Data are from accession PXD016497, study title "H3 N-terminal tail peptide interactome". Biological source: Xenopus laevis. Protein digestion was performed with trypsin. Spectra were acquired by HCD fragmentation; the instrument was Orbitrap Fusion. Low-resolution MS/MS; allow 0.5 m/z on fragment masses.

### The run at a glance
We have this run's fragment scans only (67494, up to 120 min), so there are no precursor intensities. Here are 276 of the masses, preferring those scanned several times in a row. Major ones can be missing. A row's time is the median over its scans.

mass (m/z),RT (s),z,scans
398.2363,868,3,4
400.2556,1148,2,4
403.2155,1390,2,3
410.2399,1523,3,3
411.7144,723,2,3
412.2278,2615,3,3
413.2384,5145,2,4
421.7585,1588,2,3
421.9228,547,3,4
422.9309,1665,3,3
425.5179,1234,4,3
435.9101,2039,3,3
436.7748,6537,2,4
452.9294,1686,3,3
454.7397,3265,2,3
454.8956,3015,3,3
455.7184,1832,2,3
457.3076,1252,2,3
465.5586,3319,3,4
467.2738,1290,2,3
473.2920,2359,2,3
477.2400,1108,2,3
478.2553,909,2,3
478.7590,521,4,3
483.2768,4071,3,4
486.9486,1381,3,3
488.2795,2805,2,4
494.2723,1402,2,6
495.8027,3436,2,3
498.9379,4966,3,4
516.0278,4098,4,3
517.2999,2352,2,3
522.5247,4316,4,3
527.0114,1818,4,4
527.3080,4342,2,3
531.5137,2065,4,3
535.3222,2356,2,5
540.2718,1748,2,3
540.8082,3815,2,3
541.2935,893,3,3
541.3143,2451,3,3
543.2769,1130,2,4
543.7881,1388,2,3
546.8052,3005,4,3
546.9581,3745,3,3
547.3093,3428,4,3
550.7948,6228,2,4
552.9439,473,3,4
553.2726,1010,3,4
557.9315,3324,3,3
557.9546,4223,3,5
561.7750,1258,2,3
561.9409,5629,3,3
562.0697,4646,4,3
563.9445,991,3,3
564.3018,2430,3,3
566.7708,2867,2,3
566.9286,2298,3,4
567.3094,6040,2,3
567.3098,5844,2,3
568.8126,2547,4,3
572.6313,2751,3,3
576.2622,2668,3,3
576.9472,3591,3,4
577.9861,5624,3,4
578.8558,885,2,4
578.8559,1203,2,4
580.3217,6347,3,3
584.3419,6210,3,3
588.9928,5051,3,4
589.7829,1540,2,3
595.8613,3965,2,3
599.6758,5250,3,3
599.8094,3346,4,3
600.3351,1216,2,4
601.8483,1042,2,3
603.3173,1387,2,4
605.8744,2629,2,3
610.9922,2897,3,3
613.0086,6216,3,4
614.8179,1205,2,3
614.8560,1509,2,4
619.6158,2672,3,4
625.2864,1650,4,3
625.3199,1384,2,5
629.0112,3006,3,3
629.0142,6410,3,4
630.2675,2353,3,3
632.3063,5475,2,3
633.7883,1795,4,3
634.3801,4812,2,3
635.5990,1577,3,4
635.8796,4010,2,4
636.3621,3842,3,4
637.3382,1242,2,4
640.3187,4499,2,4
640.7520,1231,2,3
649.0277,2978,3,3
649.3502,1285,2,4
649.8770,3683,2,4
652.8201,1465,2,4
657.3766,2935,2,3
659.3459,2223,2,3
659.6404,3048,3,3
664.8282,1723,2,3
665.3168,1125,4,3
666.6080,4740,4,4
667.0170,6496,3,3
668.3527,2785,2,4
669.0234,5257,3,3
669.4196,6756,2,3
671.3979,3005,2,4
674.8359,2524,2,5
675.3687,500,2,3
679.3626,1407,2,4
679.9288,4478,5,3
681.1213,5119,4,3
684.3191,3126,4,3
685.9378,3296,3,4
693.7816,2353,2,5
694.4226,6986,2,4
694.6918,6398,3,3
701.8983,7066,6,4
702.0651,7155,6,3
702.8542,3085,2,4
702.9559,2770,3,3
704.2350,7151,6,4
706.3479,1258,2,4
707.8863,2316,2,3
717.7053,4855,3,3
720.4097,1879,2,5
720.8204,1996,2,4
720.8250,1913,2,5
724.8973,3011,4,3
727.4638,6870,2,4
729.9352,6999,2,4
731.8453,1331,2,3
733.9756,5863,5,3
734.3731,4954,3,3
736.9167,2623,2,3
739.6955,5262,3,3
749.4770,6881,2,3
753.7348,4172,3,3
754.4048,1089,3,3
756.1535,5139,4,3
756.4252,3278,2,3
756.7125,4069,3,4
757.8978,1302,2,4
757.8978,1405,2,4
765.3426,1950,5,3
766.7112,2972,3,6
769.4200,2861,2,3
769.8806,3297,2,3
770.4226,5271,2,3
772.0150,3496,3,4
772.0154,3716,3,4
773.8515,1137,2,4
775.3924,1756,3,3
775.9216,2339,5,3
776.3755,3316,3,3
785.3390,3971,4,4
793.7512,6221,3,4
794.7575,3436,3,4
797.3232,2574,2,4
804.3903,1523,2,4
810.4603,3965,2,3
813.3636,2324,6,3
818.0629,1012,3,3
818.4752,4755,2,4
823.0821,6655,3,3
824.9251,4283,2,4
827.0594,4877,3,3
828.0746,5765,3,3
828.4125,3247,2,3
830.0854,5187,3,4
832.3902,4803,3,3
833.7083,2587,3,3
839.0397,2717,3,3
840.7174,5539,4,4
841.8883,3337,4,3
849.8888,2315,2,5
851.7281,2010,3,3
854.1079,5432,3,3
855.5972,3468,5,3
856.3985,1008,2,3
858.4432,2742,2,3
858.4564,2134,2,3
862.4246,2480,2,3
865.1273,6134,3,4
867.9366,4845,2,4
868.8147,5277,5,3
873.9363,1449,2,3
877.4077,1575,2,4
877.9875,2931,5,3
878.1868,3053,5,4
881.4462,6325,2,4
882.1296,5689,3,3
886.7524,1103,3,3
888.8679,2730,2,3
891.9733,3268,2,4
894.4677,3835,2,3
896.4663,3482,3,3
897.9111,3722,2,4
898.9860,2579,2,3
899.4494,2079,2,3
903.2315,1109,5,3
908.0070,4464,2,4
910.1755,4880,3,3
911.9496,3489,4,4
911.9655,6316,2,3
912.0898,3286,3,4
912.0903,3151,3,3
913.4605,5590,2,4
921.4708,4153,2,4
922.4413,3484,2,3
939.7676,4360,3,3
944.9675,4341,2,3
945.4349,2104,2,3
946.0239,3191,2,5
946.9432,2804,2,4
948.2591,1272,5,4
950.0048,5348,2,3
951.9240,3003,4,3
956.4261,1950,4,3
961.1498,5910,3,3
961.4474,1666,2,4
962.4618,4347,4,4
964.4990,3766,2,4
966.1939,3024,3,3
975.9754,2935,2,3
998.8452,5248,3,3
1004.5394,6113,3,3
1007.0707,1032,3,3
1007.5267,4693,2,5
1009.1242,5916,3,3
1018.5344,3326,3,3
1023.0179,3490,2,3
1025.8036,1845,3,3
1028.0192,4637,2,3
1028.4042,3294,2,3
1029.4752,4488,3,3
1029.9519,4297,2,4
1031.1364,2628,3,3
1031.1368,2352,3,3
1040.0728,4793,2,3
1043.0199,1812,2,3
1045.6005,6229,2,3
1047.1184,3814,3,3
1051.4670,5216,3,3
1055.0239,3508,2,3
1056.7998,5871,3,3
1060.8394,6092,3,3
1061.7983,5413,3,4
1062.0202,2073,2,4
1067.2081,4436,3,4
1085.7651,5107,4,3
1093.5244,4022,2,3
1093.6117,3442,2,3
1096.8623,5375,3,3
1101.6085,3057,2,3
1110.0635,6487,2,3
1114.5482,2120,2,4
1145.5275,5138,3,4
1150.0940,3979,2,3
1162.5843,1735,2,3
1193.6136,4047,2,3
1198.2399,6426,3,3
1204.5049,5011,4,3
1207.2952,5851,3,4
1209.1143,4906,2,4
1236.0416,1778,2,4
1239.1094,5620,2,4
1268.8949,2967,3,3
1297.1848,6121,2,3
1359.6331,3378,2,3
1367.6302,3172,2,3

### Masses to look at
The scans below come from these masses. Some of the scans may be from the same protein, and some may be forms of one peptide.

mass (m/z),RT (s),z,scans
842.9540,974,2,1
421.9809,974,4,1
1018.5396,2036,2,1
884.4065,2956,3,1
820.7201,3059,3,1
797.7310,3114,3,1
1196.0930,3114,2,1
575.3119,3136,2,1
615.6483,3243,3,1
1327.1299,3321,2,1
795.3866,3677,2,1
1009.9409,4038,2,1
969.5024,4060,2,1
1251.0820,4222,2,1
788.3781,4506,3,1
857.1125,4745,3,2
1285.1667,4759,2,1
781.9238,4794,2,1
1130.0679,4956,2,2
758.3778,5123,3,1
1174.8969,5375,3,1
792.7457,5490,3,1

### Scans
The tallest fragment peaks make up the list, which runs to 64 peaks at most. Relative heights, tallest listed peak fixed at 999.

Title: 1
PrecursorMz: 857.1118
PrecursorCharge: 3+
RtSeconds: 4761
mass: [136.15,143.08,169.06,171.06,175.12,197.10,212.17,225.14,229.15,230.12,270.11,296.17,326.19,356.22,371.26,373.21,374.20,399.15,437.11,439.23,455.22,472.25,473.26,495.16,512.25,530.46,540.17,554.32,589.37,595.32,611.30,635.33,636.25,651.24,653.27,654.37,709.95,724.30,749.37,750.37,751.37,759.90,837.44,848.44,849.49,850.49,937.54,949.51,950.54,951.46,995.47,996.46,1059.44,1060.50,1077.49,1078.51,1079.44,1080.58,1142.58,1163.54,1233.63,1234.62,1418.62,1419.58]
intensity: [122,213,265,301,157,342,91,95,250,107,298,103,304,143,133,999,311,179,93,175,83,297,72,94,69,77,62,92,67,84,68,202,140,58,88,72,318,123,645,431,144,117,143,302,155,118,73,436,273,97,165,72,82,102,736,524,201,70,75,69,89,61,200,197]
Annotated peaks: 136.15 [Imm-Y], 143.08 [a2], 171.06 [b2], 175.12 [y1], 270.11 [b3], 356.22 [y3-NH3], 373.21 [y3], 374.20 [y3 isotope], 399.15 [b4], 455.22 [y4-NH3], 472.25 [y4], 473.26 [y4 isotope], 595.32 [b6], 635.33 [y5], 724.30 [b7], 749.37 [y6], 759.90 [y14^2], 837.44 [b8], 848.44 [y7], 849.49 [y7 isotope], 949.51 [y8], 950.54 [y8 isotope], 1059.44 [y9-H2O], 1060.50 [y9-NH3], 1077.49 [y9], 1078.51 [y9 isotope], 1233.63 [y11], 1234.62 [y11 isotope]
Peptide: GIVEPVEIVDNGNGVQTVNYVPTR - confident, 98%
From: Filamin-A isoform X1 (LOC108699999, A0A8J1LP05)

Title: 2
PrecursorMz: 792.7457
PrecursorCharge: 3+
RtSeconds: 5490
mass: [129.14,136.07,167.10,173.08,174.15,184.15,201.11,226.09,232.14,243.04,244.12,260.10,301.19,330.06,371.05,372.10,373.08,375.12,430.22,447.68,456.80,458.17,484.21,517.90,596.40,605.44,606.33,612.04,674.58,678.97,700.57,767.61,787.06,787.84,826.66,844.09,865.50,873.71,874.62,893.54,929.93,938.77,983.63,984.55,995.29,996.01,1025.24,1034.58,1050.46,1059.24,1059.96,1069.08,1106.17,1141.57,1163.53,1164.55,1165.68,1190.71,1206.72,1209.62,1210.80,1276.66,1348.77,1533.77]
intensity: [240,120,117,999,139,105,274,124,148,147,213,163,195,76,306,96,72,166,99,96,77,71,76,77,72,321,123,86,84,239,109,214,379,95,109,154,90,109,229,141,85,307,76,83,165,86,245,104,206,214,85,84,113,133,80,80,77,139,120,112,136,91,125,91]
Annotated peaks: 129.14 [y1-H2O], 232.14 [a2], 243.04 [b2-NH3 or y2-NH3], 260.10 [y2 or b2], 330.06 [y5^2], 371.05 [b3-NH3], 372.10 [b3-NH3 isotope], 484.21 [b4-NH3], 517.90 [y8^2], 674.58 [y11^2], 767.61 [y13^2], 787.06 [prec-H2O^3], 938.77 [y16^2], 995.29 [y17^2], 1034.58 [y8], 1059.24 [y18^2 or b18^2], 1163.53 [y9], 1276.66 [y10], 1533.77 [y13]
Peptide: QMQLENVSVALEFLDRENIK - confident, 99%
From: Filamin-A isoform X1 (LOC108699999, A0A8J1LP05)

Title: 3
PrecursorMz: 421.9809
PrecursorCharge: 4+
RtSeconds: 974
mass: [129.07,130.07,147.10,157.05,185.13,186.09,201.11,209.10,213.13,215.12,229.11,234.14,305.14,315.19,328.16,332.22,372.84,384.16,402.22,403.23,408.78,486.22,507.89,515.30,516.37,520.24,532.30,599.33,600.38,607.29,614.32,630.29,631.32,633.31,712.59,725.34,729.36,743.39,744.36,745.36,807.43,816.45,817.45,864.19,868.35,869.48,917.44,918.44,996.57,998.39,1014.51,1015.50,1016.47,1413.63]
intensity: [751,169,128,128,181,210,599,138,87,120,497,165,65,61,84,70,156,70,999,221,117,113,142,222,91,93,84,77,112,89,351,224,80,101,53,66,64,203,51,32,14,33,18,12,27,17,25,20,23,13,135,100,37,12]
Annotated peaks: 129.07 [y1-H2O], 147.10 [y1], 201.11 [y2-NH3], 315.19 [y3-NH3], 332.22 [y3], 408.78 [y7^2], 486.22 [b5], 507.89 [y9^2], 515.30 [y5-NH3 or a6], 532.30 [y5], 600.38 [y11^2], 712.59 [y13-H2O^2], 725.34 [b14-H2O^2], 816.45 [y7], 817.45 [y7 isotope], 869.48 [b9], 917.44 [y8], 996.57 [y9-H2O], 1014.51 [y9], 1015.50 [y9 isotope]
Peptide: SGVEIGKPTHFTVNAK - confident, 99%
From: Filamin-A isoform X1 (LOC108699999, A0A8J1LP05)

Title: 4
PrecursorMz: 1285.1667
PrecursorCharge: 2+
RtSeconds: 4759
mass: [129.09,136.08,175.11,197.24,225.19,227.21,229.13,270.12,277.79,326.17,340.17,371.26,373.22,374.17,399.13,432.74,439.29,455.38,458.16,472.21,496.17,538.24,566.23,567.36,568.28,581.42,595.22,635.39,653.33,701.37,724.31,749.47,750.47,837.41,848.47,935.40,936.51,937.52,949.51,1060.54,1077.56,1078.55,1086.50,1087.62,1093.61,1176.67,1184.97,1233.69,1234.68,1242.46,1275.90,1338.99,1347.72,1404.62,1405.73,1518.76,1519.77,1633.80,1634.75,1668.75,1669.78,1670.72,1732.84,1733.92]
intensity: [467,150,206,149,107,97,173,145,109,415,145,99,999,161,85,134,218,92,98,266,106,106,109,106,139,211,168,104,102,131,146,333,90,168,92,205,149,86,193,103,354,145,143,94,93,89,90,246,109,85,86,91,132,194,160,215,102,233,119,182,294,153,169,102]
The same neutral mass as scan 1, at another charge and at about the same time. Shared peaks include that scan's y3, y4, y5, y6, y7, y8, y9 and y11.
Annotated peaks: 136.08 [Imm-Y], 175.11 [y1], 270.12 [b3], 371.26 [a4], 373.22 [y3], 374.17 [y3 isotope], 399.13 [b4], 472.21 [y4], 496.17 [b5], 595.22 [b6], 635.39 [y5], 724.31 [b7], 749.47 [y6], 750.47 [y6 isotope], 837.41 [b8], 848.47 [y7], 936.51 [b9], 937.52 [b9 isotope], 949.51 [y8], 1060.54 [y9-NH3], 1077.56 [y9], 1078.55 [y9 isotope], 1086.50 [y20^2], 1176.67 [y10], 1233.69 [y11], 1234.68 [y11 isotope], 1347.72 [y12], 1404.62 [y13], 1405.73 [y13 isotope], 1518.76 [y14], 1519.77 [y14 isotope], 1633.80 [y15], 1634.75 [y15 isotope], 1732.84 [y16], 1733.92 [y16 isotope]
Peptide: GIVEPVEIVDNGNGVQTVNYVPTR - confident, 99%
From: Filamin-A isoform X1 (LOC108699999, A0A8J1LP05)

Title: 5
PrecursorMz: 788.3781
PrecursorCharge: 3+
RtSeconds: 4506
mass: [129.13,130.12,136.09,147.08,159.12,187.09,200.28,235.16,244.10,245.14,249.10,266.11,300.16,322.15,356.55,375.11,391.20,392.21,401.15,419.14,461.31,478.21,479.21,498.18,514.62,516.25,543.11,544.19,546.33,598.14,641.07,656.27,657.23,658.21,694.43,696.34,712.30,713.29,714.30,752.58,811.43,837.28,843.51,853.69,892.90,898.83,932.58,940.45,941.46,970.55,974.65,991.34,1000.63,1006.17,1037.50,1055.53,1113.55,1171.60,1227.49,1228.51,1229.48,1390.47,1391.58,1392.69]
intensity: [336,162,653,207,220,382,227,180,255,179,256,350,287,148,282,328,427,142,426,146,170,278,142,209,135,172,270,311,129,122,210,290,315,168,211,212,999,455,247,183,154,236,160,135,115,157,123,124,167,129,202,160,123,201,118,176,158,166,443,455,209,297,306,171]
Annotated peaks: 129.13 [y1-H2O], 136.09 [Imm-Y], 147.08 [y1], 159.12 [a2], 187.09 [b2], 266.11 [b3-H2O], 391.20 [y3], 392.21 [y3 isotope], 419.14 [a4], 478.21 [y4], 543.11 [b5-H2O], 544.19 [b5-NH3], 656.27 [b6-H2O], 657.23 [b6-NH3], 658.21 [b6-NH3 isotope], 712.30 [y6], 713.29 [y6 isotope], 752.58 [y13^2], 811.43 [y7], 892.90 [y16-H2O^2], 940.45 [y8], 1037.50 [y9-H2O], 1055.53 [y9], 1227.49 [y11], 1390.47 [y12], 1391.58 [y12 isotope]
Peptide: EGPYNISVLYGDDEVPHSPFK - confident, 99%
From: a variant or close relative of Filamin-A isoform X1 (LOC108699999, A0A8J1LP05)

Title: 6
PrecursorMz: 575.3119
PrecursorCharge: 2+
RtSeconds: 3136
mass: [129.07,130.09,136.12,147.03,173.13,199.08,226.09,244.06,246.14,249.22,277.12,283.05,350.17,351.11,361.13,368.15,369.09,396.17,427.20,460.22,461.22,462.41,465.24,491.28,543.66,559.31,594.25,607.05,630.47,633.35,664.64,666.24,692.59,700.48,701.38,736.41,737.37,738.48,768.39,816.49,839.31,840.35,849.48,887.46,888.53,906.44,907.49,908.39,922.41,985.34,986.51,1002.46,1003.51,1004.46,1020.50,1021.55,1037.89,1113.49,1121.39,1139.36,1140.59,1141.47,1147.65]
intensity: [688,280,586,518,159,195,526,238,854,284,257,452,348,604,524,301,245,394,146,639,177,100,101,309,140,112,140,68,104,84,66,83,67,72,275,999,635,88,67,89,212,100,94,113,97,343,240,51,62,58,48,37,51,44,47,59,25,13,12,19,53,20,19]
Annotated peaks: 129.07 [y1-H2O], 136.12 [Imm-Y], 147.03 [y1], 226.09 [b2-H2O], 244.06 [b2], 246.14 [y2], 283.05 [b3-H2O], 361.13 [y3], 396.17 [b4-H2O], 460.22 [y4], 461.22 [y4 isotope], 736.41 [y6], 849.48 [y7], 887.46 [b8-NH3], 906.44 [y8], 907.49 [y8 isotope], 985.34 [b9-H2O], 1002.46 [y9-H2O], 1020.50 [y9]
Peptide: ENGLYIVDVK - confident, 99%
From: Filamin-A isoform X1 (LOC108699999, A0A8J1LP05)

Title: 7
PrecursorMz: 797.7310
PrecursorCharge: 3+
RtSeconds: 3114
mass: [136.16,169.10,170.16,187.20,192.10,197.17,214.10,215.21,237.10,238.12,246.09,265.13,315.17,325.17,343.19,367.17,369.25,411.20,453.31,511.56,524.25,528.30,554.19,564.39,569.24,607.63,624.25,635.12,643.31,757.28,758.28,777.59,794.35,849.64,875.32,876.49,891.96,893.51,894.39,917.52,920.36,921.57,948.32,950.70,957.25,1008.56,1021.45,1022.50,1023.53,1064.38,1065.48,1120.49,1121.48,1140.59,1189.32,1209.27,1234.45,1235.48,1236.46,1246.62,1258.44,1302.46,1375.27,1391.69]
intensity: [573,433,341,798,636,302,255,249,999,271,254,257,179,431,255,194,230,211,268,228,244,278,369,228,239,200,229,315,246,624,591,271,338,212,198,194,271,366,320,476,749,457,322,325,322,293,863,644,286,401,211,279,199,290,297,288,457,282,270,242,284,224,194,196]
Annotated peaks: 136.16 [Imm-Y], 237.10 [a2], 265.13 [b2], 528.30 [y4], 643.31 [y5], 757.28 [y7], 875.32 [b17^2], 920.36 [y8], 1021.45 [y9], 1022.50 [y9 isotope], 1064.38 [y20^2], 1120.49 [y10], 1121.48 [y10 isotope], 1234.45 [y11], 1235.48 [y11 isotope]
Peptide: YTPVQQGNLGVNVTYGGDHIMK - fairly confident, 90%
From: Filamin-A isoform X1 (LOC108699999, A0A8J1LP05)

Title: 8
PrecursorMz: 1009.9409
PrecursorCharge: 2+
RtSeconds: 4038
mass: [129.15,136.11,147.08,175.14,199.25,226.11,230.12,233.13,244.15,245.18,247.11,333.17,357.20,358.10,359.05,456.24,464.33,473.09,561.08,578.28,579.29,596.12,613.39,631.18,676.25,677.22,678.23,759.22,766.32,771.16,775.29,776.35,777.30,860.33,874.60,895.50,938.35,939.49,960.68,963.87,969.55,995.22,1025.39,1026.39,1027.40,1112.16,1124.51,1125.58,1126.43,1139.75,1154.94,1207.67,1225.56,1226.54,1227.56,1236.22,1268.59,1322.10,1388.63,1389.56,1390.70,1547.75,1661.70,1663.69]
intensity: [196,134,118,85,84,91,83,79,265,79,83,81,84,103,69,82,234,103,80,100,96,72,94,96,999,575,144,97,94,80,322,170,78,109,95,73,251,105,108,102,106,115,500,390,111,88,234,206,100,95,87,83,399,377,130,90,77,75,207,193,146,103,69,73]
Annotated peaks: 136.11 [Imm-Y], 175.14 [y1], 230.12 [b2], 333.17 [y3], 358.10 [b3], 456.24 [b4-NH3], 464.33 [y4], 473.09 [b4], 613.39 [y11^2], 631.18 [b6], 676.25 [y6], 677.22 [y6 isotope], 766.32 [a7], 775.29 [y7], 776.35 [y7 isotope], 938.35 [y8], 939.49 [y8 isotope], 1025.39 [y9], 1026.39 [y9 isotope], 1124.51 [y10], 1125.58 [y10 isotope], 1225.56 [y11], 1226.54 [y11 isotope], 1388.63 [y12], 1389.56 [y12 isotope], 1661.70 [y15]
Peptide: DNQDGTYTVSYVPDMTGR - confident, 99%
From: Filamin-A isoform X1 (LOC108699999, A0A8J1LP05)

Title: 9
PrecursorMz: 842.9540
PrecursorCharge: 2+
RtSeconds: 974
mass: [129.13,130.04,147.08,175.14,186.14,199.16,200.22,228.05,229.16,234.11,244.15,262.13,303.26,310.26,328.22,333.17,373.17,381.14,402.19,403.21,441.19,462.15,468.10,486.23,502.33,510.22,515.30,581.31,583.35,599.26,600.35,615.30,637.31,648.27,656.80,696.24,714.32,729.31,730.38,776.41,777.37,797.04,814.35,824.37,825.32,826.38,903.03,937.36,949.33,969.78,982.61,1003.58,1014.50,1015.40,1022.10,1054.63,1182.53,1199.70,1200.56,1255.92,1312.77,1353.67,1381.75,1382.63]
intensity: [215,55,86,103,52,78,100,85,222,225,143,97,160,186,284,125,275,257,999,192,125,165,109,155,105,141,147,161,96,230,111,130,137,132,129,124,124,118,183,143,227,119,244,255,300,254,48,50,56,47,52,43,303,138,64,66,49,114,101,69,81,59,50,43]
Same neutral mass as scan 3, at another charge and at about the same time. The peaks in common include that scan's b5, y1 and y9.
Annotated peaks: 129.13 [y1-H2O], 147.08 [y1], 200.22 [y2-H2O], 244.15 [b3], 373.17 [b4], 468.10 [b5-H2O], 486.23 [b5], 515.30 [a6 or y5-NH3], 656.80 [y12^2], 1014.50 [y9], 1015.40 [y9 isotope], 1182.53 [y11-NH3], 1199.70 [y11], 1200.56 [y11 isotope], 1312.77 [y12], 1353.67 [b13]
Peptide: SGVEIGKPTHFTVNAK - fairly confident, 90%
From: Filamin-A isoform X1 (LOC108699999, A0A8J1LP05)

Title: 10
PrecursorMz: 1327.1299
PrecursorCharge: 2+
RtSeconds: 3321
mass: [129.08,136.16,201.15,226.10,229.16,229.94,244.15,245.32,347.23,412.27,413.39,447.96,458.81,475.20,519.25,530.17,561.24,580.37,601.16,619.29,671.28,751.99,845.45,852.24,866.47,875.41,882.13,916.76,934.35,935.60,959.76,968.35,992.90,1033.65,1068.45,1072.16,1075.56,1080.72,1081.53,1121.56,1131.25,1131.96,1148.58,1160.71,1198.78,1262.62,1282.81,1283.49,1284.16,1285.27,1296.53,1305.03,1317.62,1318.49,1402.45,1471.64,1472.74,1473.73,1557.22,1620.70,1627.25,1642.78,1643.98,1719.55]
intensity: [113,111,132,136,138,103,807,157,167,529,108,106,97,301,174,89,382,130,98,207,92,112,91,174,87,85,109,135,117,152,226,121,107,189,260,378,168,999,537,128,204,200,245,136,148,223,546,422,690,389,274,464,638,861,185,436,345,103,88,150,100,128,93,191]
Annotated peaks: 129.08 [y1-H2O], 136.16 [Imm-Y], 201.15 [a2], 226.10 [y2-H2O], 229.16 [b2], 244.15 [y2], 412.27 [y4], 413.39 [y4 isotope], 475.20 [b4-H2O], 934.35 [y9], 1033.65 [y10], 1068.45 [b9], 1080.72 [y20^2], 1131.25 [y21^2], 1148.58 [y11], 1317.62 [prec-H2O^2], 1318.49 [b11], 1471.64 [y14], 1472.74 [y14 isotope]
Peptide: VEYTPYEEGIHSVDVTYNGSPAPK via the M+1 peak - confident, 99%
From: Filamin-A isoform X1 (LOC108699999, A0A8J1LP05)

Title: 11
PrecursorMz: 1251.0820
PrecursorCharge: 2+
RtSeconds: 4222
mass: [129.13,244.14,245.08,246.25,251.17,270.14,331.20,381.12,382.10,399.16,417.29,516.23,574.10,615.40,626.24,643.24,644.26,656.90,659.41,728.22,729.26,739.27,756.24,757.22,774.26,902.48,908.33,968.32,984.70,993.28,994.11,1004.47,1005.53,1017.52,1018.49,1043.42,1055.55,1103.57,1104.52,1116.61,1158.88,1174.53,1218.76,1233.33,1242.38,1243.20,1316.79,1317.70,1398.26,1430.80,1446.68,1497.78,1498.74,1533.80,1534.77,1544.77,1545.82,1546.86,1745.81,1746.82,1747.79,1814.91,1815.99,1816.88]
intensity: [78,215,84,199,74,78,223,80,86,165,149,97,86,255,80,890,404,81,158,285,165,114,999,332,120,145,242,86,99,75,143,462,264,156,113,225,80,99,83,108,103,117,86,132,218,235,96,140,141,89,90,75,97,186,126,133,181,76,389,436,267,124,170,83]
Annotated peaks: 244.14 [b2-H2O], 246.25 [y2], 626.24 [b5-NH3], 643.24 [b5], 644.26 [b5 isotope], 739.27 [b6-NH3], 756.24 [b6], 757.22 [b6 isotope], 968.32 [b8], 1004.47 [y10], 1005.53 [y10 isotope], 1055.55 [b9], 1103.57 [y11], 1104.52 [y11 isotope], 1242.38 [prec-H2O^2], 1446.68 [y14], 1497.78 [b13], 1533.80 [y15], 1534.77 [y15 isotope], 1745.81 [y17], 1746.82 [y17 isotope]
Peptide: FNDEHIPDSPFVVPVGSTSDDAR - fairly confident, 90%
From: Filamin-A isoform X1 (LOC108699999, A0A8J1LP05)

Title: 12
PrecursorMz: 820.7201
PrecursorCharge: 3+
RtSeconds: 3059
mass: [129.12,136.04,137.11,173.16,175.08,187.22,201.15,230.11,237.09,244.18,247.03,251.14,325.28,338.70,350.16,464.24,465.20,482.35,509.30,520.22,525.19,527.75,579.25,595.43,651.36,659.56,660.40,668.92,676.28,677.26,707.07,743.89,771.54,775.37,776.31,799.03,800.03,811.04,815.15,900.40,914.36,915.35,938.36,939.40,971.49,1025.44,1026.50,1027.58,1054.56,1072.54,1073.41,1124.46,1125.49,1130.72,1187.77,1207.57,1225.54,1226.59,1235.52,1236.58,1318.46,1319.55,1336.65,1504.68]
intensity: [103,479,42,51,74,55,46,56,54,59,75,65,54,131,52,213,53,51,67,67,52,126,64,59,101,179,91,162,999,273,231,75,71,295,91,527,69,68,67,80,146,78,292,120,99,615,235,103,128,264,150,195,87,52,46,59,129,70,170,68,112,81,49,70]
Compared with scan 8, the neutral mass is about 441.27 Da heavier. Recurring here: scan 8's y1, y4, y6, y7, y8, y9, y10 and y11. Shifted by that mass: that scan's b4 to 914.36 (b8 here), b6 to 1072.54 (b10 here).
Annotated peaks: 136.04 [Imm-Y], 173.16 [b2], 175.08 [y1], 338.70 [y6^2], 464.24 [y4], 465.20 [y4 isotope], 527.75 [b10-H2O^2], 579.25 [y5], 668.92 [b12^2], 676.28 [y6], 677.26 [y6 isotope], 775.37 [y7], 776.31 [y7 isotope], 914.36 [b8], 915.35 [b8 isotope], 938.36 [y8], 939.40 [y8 isotope], 971.49 [b9], 1025.44 [y9], 1026.50 [y9 isotope], 1072.54 [b10], 1073.41 [b10 isotope], 1124.46 [y10], 1125.49 [y10 isotope], 1225.54 [y11], 1226.59 [y11 isotope], 1235.52 [b11], 1236.58 [b11 isotope], 1336.65 [b12], 1504.68 [b14-H2O]
Peptide: ATIRDNQDGTYTVSYVPDMTGR - confident, 99%
From: Filamin-A isoform X1 (LOC108699999, A0A8J1LP05)

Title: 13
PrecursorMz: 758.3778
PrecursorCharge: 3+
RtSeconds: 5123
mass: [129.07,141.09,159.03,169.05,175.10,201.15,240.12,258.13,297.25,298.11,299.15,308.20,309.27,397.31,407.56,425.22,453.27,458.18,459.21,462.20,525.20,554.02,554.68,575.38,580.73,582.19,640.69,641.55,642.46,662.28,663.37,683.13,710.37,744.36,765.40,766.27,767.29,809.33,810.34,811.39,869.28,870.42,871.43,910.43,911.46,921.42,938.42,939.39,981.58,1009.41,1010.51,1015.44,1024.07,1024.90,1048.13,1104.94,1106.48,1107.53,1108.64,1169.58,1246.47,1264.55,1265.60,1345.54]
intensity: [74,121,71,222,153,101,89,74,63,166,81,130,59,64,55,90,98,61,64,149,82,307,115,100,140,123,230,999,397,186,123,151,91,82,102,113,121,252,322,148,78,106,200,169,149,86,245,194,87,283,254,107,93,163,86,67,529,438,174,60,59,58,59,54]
Annotated peaks: 129.07 [b2], 159.03 [Imm-W], 175.10 [y1], 258.13 [y2-H2O], 425.22 [a6], 453.27 [b6], 462.20 [y3], 554.02 [y9^2], 575.38 [y4 or b13-H2O^2], 582.19 [b7], 662.28 [y5], 710.37 [b8], 809.33 [y6], 910.43 [b10], 921.42 [y7-NH3], 938.42 [y7], 1009.41 [y8 or b11], 1106.48 [y9], 1107.53 [y9 isotope], 1345.54 [y12-H2O]
Peptide: AGGPGLEQAEVGTPAEFSIWTR - confident, 99%
From: Filamin-A isoform X1 (LOC108699999, A0A8J1LP05)

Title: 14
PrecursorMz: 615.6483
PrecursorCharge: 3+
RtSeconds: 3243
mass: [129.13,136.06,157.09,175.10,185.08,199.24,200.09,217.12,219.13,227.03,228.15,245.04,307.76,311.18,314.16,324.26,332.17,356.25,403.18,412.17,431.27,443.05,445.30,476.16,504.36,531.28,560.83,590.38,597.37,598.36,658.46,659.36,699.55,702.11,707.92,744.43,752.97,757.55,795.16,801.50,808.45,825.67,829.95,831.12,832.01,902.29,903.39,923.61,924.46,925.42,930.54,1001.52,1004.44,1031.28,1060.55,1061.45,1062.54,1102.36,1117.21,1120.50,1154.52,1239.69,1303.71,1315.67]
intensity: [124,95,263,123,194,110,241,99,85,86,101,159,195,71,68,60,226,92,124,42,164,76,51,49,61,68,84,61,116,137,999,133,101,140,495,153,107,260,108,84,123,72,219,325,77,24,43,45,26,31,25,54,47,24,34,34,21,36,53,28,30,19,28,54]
Annotated peaks: 157.09 [a2 or y1-H2O], 175.10 [y1], 185.08 [b2], 307.76 [y5^2], 332.17 [b3], 403.18 [a4], 431.27 [b4], 445.30 [y8^2], 597.37 [y5-NH3], 658.46 [y12^2], 699.55 [b14-H2O^2 or y13-NH3^2], 707.92 [y13^2], 757.55 [y14^2], 831.12 [y15^2], 1001.52 [y9-NH3], 1315.67 [y12]
Peptide: SPFVVPVTEGCDPSRVR - confident, 99%
From: Filamin-A isoform X1 (LOC108699999, A0A8J1LP05)

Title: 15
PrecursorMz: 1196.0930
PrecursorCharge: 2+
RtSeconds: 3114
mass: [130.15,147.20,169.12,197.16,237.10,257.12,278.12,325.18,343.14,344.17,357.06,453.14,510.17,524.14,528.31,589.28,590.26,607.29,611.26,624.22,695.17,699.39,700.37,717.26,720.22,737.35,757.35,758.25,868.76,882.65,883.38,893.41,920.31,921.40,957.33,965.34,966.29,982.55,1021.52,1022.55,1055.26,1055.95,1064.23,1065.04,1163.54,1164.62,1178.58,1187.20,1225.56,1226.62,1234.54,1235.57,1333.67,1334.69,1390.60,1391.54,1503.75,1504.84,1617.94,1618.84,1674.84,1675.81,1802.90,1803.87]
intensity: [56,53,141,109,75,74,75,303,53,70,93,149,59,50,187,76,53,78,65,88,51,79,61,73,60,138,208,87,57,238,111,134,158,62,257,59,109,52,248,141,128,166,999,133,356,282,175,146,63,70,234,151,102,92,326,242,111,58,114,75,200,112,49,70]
Same neutral mass as scan 7, at another charge and at about the same time. Shared peaks include that scan's y4, y8, y9, y11 and y20^2.
Annotated peaks: 130.15 [y1-NH3], 147.20 [y1], 237.10 [a2], 278.12 [y2], 344.17 [b3-H2O], 510.17 [y4-H2O], 528.31 [y4], 589.28 [b5], 699.39 [b6-H2O], 717.26 [b6], 757.35 [y7 or b7-NH3], 920.31 [y8], 921.40 [y8 isotope], 966.29 [y18^2], 1021.52 [y9], 1022.55 [y9 isotope], 1055.26 [y20-H2O^2], 1064.23 [y20^2], 1187.20 [prec-H2O^2], 1234.54 [y11], 1235.57 [y11 isotope], 1333.67 [y12], 1334.69 [y12 isotope], 1390.60 [y13], 1391.54 [y13 isotope], 1503.75 [y14], 1504.84 [y14 isotope], 1617.94 [y15], 1618.84 [y15 isotope], 1674.84 [y16], 1675.81 [y16 isotope], 1802.90 [y17]
Peptide: YTPVQQGNLGVNVTYGGDHIMK - confident, 99%
From: Filamin-A isoform X1 (LOC108699999, A0A8J1LP05)

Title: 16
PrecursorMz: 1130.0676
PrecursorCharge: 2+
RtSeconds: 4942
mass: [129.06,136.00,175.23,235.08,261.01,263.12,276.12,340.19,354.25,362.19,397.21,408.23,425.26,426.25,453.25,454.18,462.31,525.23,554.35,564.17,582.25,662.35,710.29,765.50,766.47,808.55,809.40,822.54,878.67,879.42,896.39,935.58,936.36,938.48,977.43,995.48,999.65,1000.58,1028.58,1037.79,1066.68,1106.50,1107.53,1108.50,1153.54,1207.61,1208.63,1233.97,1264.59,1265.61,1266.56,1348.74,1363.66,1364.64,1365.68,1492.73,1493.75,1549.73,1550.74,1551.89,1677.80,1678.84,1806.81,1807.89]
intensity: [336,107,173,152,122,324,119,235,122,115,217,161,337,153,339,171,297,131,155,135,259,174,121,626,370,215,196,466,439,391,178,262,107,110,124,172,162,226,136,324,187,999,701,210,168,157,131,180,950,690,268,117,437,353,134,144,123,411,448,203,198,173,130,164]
Annotated peaks: 129.06 [b2], 175.23 [y1], 276.12 [y2], 340.19 [b5], 425.26 [a6], 453.25 [b6], 462.31 [y3], 554.35 [a7], 564.17 [b7-H2O], 582.25 [b7], 662.35 [y5], 710.29 [b8], 809.40 [y6], 879.42 [b10-NH3], 896.39 [b10], 938.48 [y7], 977.43 [b11-H2O], 995.48 [b11], 1028.58 [y19-H2O^2], 1037.79 [y19^2], 1106.50 [y9], 1107.53 [y9 isotope], 1153.54 [b13], 1207.61 [y10], 1208.63 [y10 isotope], 1264.59 [y11], 1265.61 [y11 isotope], 1363.66 [y12], 1364.64 [y12 isotope], 1492.73 [y13], 1493.75 [y13 isotope], 1549.73 [y14], 1550.74 [y14 isotope], 1677.80 [y15], 1678.84 [y15 isotope], 1806.81 [y16], 1807.89 [y16 isotope]
Peptide: AGGPGLEQGEVGTPAEFSIWTR - fairly confident, 90%
From: a variant or close relative of Filamin-A isoform X1 (LOC108699999, A0A8J1LP05)

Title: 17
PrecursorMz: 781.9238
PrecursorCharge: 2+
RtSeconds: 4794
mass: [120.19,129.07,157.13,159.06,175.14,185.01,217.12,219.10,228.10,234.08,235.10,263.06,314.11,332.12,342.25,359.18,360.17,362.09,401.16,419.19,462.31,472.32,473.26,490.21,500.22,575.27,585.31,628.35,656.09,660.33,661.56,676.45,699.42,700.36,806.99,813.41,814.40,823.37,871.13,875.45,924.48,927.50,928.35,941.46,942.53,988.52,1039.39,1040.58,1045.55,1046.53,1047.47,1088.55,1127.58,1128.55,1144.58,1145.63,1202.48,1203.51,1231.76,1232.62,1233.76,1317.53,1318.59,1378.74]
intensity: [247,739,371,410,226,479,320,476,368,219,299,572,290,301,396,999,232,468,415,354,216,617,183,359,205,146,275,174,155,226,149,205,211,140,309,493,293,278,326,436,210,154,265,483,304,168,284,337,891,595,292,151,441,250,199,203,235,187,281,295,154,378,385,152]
Annotated peaks: 120.19 [Imm-F], 129.07 [y1-H2O], 157.13 [a2], 185.01 [b2], 234.08 [y2], 314.11 [b3-H2O], 332.12 [b3], 401.16 [b4-H2O], 419.19 [b4], 462.31 [y4], 490.21 [a5], 500.22 [b5-H2O], 575.27 [b6 or y5], 660.33 [a7], 676.45 [y6], 875.45 [y8], 988.52 [y9 or b10], 1045.55 [y10], 1046.53 [y10 isotope], 1144.58 [y11], 1231.76 [y12], 1378.74 [y13]
Peptide: SPFSVGIAQTLDLSK - confident, 99%
From: Filamin-A isoform X1 (LOC108699999, A0A8J1LP05)

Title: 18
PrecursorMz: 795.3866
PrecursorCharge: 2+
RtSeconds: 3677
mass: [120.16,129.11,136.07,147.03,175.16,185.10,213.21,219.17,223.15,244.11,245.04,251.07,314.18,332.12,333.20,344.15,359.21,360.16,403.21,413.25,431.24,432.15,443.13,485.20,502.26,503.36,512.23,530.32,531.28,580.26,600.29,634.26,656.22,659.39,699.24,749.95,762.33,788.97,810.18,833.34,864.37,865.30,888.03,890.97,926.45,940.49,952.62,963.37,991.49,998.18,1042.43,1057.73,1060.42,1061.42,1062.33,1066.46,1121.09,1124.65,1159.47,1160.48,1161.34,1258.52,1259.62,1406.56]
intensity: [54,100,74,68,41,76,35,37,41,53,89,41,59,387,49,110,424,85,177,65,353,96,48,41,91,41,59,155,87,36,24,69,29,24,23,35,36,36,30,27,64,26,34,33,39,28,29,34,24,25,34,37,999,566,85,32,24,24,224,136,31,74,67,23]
Relative to scan 14, the neutral mass is about 255.16 Da lighter. Shared peaks include that scan's b2, b3, b4 and y1. Shifted by that mass, divided by the ion's charge: that scan's y12 to 1060.42 (y10 here), y13^2 to 580.26 (y11^2 here).
Annotated peaks: 120.16 [Imm-F], 175.16 [y1], 185.10 [b2], 244.11 [y2-H2O], 245.04 [y2-NH3], 314.18 [b3-H2O], 332.12 [b3], 359.21 [y3], 360.16 [y3 isotope], 403.21 [a4], 413.25 [b4-H2O], 431.24 [b4], 432.15 [b4 isotope], 502.26 [a5], 512.23 [b5-H2O], 530.32 [b5], 580.26 [y11^2], 634.26 [y6], 864.37 [y8], 865.30 [y8 isotope], 963.37 [y9], 1042.43 [y10-H2O], 1060.42 [y10], 1061.42 [y10 isotope], 1159.47 [y11], 1160.48 [y11 isotope], 1258.52 [y12], 1259.62 [y12 isotope]
Peptide: SPFVVPVTEGCDPSR - confident, 99%
From: Filamin-A isoform X1 (LOC108699999, A0A8J1LP05)

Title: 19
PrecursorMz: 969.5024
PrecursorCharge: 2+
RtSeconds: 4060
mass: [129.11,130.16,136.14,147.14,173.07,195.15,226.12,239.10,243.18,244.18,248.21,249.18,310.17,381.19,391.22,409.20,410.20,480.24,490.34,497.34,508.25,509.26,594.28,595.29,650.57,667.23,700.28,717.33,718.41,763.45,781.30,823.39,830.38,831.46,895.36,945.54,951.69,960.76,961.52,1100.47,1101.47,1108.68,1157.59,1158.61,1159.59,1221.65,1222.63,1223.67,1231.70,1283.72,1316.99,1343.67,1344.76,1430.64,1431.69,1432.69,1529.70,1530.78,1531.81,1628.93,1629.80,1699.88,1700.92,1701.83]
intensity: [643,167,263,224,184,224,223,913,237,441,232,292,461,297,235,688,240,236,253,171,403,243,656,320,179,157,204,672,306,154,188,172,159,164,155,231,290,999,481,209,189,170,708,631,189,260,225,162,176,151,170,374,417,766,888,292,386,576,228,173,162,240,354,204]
Annotated peaks: 239.10 [b2], 310.17 [b3], 381.19 [a4], 391.22 [b4-H2O], 409.20 [b4], 410.20 [b4 isotope], 480.24 [a5], 490.34 [b5-H2O], 508.25 [b5], 700.28 [y6-NH3], 717.33 [y6], 718.41 [y6 isotope], 763.45 [b7-H2O], 781.30 [b7], 830.38 [y7], 895.36 [b9], 960.76 [prec-H2O^2], 1100.47 [y10], 1108.68 [b11], 1157.59 [y11], 1158.61 [y11 isotope], 1221.65 [b12], 1222.63 [b12 isotope], 1343.67 [y12], 1430.64 [y13], 1529.70 [y14], 1628.93 [y15], 1629.80 [y15 isotope], 1699.88 [y16]
Peptide: HTAVVSWGGVNIPNSPFR - confident, 99%
From: Filamin-A isoform X1 (LOC108699999, A0A8J1LP05)

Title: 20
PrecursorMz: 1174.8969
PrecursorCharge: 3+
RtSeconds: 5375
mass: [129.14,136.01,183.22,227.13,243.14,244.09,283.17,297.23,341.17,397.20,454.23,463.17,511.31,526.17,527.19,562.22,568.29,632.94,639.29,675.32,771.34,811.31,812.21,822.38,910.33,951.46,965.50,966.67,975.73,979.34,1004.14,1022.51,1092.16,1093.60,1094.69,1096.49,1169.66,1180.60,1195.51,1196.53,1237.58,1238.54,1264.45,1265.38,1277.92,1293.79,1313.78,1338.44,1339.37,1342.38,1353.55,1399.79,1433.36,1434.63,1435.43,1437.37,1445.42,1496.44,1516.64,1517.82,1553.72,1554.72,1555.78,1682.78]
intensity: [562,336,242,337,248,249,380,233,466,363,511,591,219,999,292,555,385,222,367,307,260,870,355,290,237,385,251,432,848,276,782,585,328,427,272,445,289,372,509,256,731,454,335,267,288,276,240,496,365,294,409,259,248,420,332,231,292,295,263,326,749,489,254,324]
Annotated peaks: 129.14 [a2 or y1-H2O], 136.01 [Imm-Y], 463.17 [y4], 562.22 [y5], 568.29 [b6], 639.29 [b7], 675.32 [y6], 811.31 [b9], 812.21 [b9 isotope], 822.38 [y7], 951.46 [y8], 965.50 [b11], 975.73 [y20^2], 1004.14 [y21^2], 1022.51 [y9], 1093.60 [y10], 1094.69 [y10 isotope], 1096.49 [b12], 1180.60 [y11], 1195.51 [b13], 1196.53 [b13 isotope], 1237.58 [y12], 1238.54 [y12 isotope], 1353.55 [b15], 1516.64 [b16], 1553.72 [y16], 1554.72 [y16 isotope], 1682.78 [y17]
Peptide: VGEPGQAGDPGMVSAYGPGLEGGTTGSAAEFIVNTTK - confident, 99%
From: Filamin-A isoform X1 (LOC108699999, A0A8J1LP05)

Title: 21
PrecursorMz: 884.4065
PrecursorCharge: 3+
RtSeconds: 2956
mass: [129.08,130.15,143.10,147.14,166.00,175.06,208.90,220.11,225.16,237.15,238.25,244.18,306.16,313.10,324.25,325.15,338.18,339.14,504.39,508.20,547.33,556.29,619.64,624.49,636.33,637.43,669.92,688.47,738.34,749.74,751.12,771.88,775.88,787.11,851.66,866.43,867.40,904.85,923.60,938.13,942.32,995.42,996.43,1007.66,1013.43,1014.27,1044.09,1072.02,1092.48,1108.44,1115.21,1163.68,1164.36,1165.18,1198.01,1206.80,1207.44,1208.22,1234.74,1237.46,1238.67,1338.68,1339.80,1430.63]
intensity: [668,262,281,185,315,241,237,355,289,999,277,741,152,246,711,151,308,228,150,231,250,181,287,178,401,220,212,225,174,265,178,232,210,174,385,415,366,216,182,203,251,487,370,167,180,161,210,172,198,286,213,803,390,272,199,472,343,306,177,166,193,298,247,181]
Annotated peaks: 175.06 [y1], 237.15 [b2], 306.16 [b3-H2O], 324.25 [b3], 504.39 [b10^2], 508.20 [y4 or b5], 547.33 [b6-H2O], 636.33 [y5 or b7], 669.92 [y11^2], 771.88 [b15^2], 995.42 [y8], 996.43 [y8 isotope], 1072.02 [y19^2 or b20^2], 1092.48 [b11-H2O], 1108.44 [y9], 1164.36 [y21^2], 1207.44 [y22^2], 1237.46 [y10], 1238.67 [b23^2], 1338.68 [y11], 1339.80 [y11 isotope]
Peptide: VHSPSGALEECCVTEIDEDKYAVR via the M+1 peak - confident, 98%
From: Filamin-A isoform X1 (LOC108699999, A0A8J1LP05)

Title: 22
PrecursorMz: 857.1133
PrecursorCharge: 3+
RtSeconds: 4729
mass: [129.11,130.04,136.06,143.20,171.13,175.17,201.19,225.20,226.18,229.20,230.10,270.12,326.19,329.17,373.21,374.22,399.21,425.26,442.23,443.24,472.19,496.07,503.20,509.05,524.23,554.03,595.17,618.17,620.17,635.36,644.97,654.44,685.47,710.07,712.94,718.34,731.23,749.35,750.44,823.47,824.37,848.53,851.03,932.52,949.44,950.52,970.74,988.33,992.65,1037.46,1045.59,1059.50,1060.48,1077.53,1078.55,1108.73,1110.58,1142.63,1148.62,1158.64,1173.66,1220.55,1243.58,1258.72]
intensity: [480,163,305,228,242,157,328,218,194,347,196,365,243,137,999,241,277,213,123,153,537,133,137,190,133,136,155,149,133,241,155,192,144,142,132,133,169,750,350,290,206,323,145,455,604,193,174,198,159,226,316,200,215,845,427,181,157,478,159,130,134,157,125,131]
Annotated peaks: 136.06 [Imm-Y], 171.13 [b2], 175.17 [y1], 270.12 [b3], 373.21 [y3], 374.22 [y3 isotope], 399.21 [b4], 472.19 [y4], 635.36 [y5], 710.07 [y13^2], 749.35 [y6], 750.44 [y6 isotope], 823.47 [b8], 848.53 [y7], 949.44 [y8], 950.52 [y8 isotope], 988.33 [y18^2], 1037.46 [b10 or y19^2], 1059.50 [y9-H2O], 1060.48 [y9-NH3], 1077.53 [y9], 1078.55 [y9 isotope]
Peptide: GIVEPVEVVDNGNGIQTVNYVPTR - fairly confident, 95%
From: a variant or close relative of Filamin-A isoform X1 (LOC108699999, A0A8J1LP05)

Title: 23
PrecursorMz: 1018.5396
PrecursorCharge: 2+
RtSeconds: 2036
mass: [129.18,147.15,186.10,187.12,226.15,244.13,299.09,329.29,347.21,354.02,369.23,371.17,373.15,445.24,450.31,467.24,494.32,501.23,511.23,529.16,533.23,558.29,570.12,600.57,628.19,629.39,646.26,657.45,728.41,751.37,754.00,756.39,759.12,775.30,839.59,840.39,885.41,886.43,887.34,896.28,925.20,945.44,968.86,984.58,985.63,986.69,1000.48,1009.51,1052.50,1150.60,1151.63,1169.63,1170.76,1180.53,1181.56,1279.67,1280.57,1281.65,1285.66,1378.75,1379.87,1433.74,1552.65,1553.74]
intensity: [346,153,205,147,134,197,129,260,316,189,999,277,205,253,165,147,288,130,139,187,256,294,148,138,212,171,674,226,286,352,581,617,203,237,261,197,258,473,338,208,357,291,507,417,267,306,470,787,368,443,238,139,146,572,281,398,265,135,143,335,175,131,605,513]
Annotated peaks: 129.18 [y1-H2O], 147.15 [y1], 187.12 [b2], 226.15 [b3-H2O], 244.13 [b3], 329.29 [a4 or y3-H2O], 347.21 [y3], 494.32 [y4], 501.23 [a6], 511.23 [b6-H2O], 529.16 [b6], 657.45 [b7], 728.41 [a8], 751.37 [y6], 754.00 [y13^2], 756.39 [b8], 885.41 [b9], 925.20 [y17^2], 968.86 [y18^2], 984.58 [b10], 985.63 [b10 isotope], 1009.51 [prec-H2O^2], 1150.60 [y10], 1169.63 [b12], 1279.67 [y11], 1280.57 [y11 isotope], 1378.75 [y12], 1379.87 [y12 isotope]
Peptide: VSGLGDKVEVGKDQEFTVK via the M+1 peak - confident, 99%
From: Filamin-A isoform X1 (LOC108699999, A0A8J1LP05)

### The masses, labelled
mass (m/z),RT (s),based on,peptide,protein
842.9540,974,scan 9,SGVEIGKPTHFTVNAK,Filamin-A isoform X1 (A0A8J1LP05)
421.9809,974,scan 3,SGVEIGKPTHFTVNAK,Filamin-A isoform X1 (A0A8J1LP05)
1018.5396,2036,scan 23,VSGLGDKVEVGKDQEFTVK via the M+1 peak,Filamin-A isoform X1 (A0A8J1LP05)
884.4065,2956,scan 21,VHSPSGALEECCVTEIDEDKYAVR via the M+1 peak,Filamin-A isoform X1 (A0A8J1LP05)
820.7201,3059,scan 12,ATIRDNQDGTYTVSYVPDMTGR,Filamin-A isoform X1 (A0A8J1LP05)
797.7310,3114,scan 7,YTPVQQGNLGVNVTYGGDHIMK,Filamin-A isoform X1 (A0A8J1LP05)
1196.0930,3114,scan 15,YTPVQQGNLGVNVTYGGDHIMK,Filamin-A isoform X1 (A0A8J1LP05)
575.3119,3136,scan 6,ENGLYIVDVK,Filamin-A isoform X1 (A0A8J1LP05)
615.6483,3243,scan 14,SPFVVPVTEGCDPSRVR,Filamin-A isoform X1 (A0A8J1LP05)
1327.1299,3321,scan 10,VEYTPYEEGIHSVDVTYNGSPAPK via the M+1 peak,Filamin-A isoform X1 (A0A8J1LP05)
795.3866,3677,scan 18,SPFVVPVTEGCDPSR,Filamin-A isoform X1 (A0A8J1LP05)
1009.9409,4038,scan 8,DNQDGTYTVSYVPDMTGR,Filamin-A isoform X1 (A0A8J1LP05)
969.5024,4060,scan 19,HTAVVSWGGVNIPNSPFR,Filamin-A isoform X1 (A0A8J1LP05)
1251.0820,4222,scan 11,FNDEHIPDSPFVVPVGSTSDDAR,Filamin-A isoform X1 (A0A8J1LP05)
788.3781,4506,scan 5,EGPYNISVLYGDDEVPHSPFK,a variant or close relative of Filamin-A isoform X1 (A0A8J1LP05)
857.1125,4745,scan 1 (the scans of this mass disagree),GIVEPVEIVDNGNGVQTVNYVPTR,Filamin-A isoform X1 (A0A8J1LP05)
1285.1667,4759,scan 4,GIVEPVEIVDNGNGVQTVNYVPTR,Filamin-A isoform X1 (A0A8J1LP05)
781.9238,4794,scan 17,SPFSVGIAQTLDLSK,Filamin-A isoform X1 (A0A8J1LP05)
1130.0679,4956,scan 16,AGGPGLEQGEVGTPAEFSIWTR,a variant or close relative of Filamin-A isoform X1 (A0A8J1LP05)
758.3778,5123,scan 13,AGGPGLEQAEVGTPAEFSIWTR,Filamin-A isoform X1 (A0A8J1LP05)
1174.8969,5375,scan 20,VGEPGQAGDPGMVSAYGPGLEGGTTGSAAEFIVNTTK,Filamin-A isoform X1 (A0A8J1LP05)
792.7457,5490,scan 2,QMQLENVSVALEFLDRENIK,Filamin-A isoform X1 (A0A8J1LP05)

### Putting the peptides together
- Scans 1, 2, 3, 4, 5, 6, 7, 8, 9, 10, 11, 12, 13, 14, 15, 16, 17, 18, 19, 20, 21, 22 and 23: 20 peptides of Filamin-A isoform X1 (LOC108699999, A0A8J1LP05) or of its close relatives.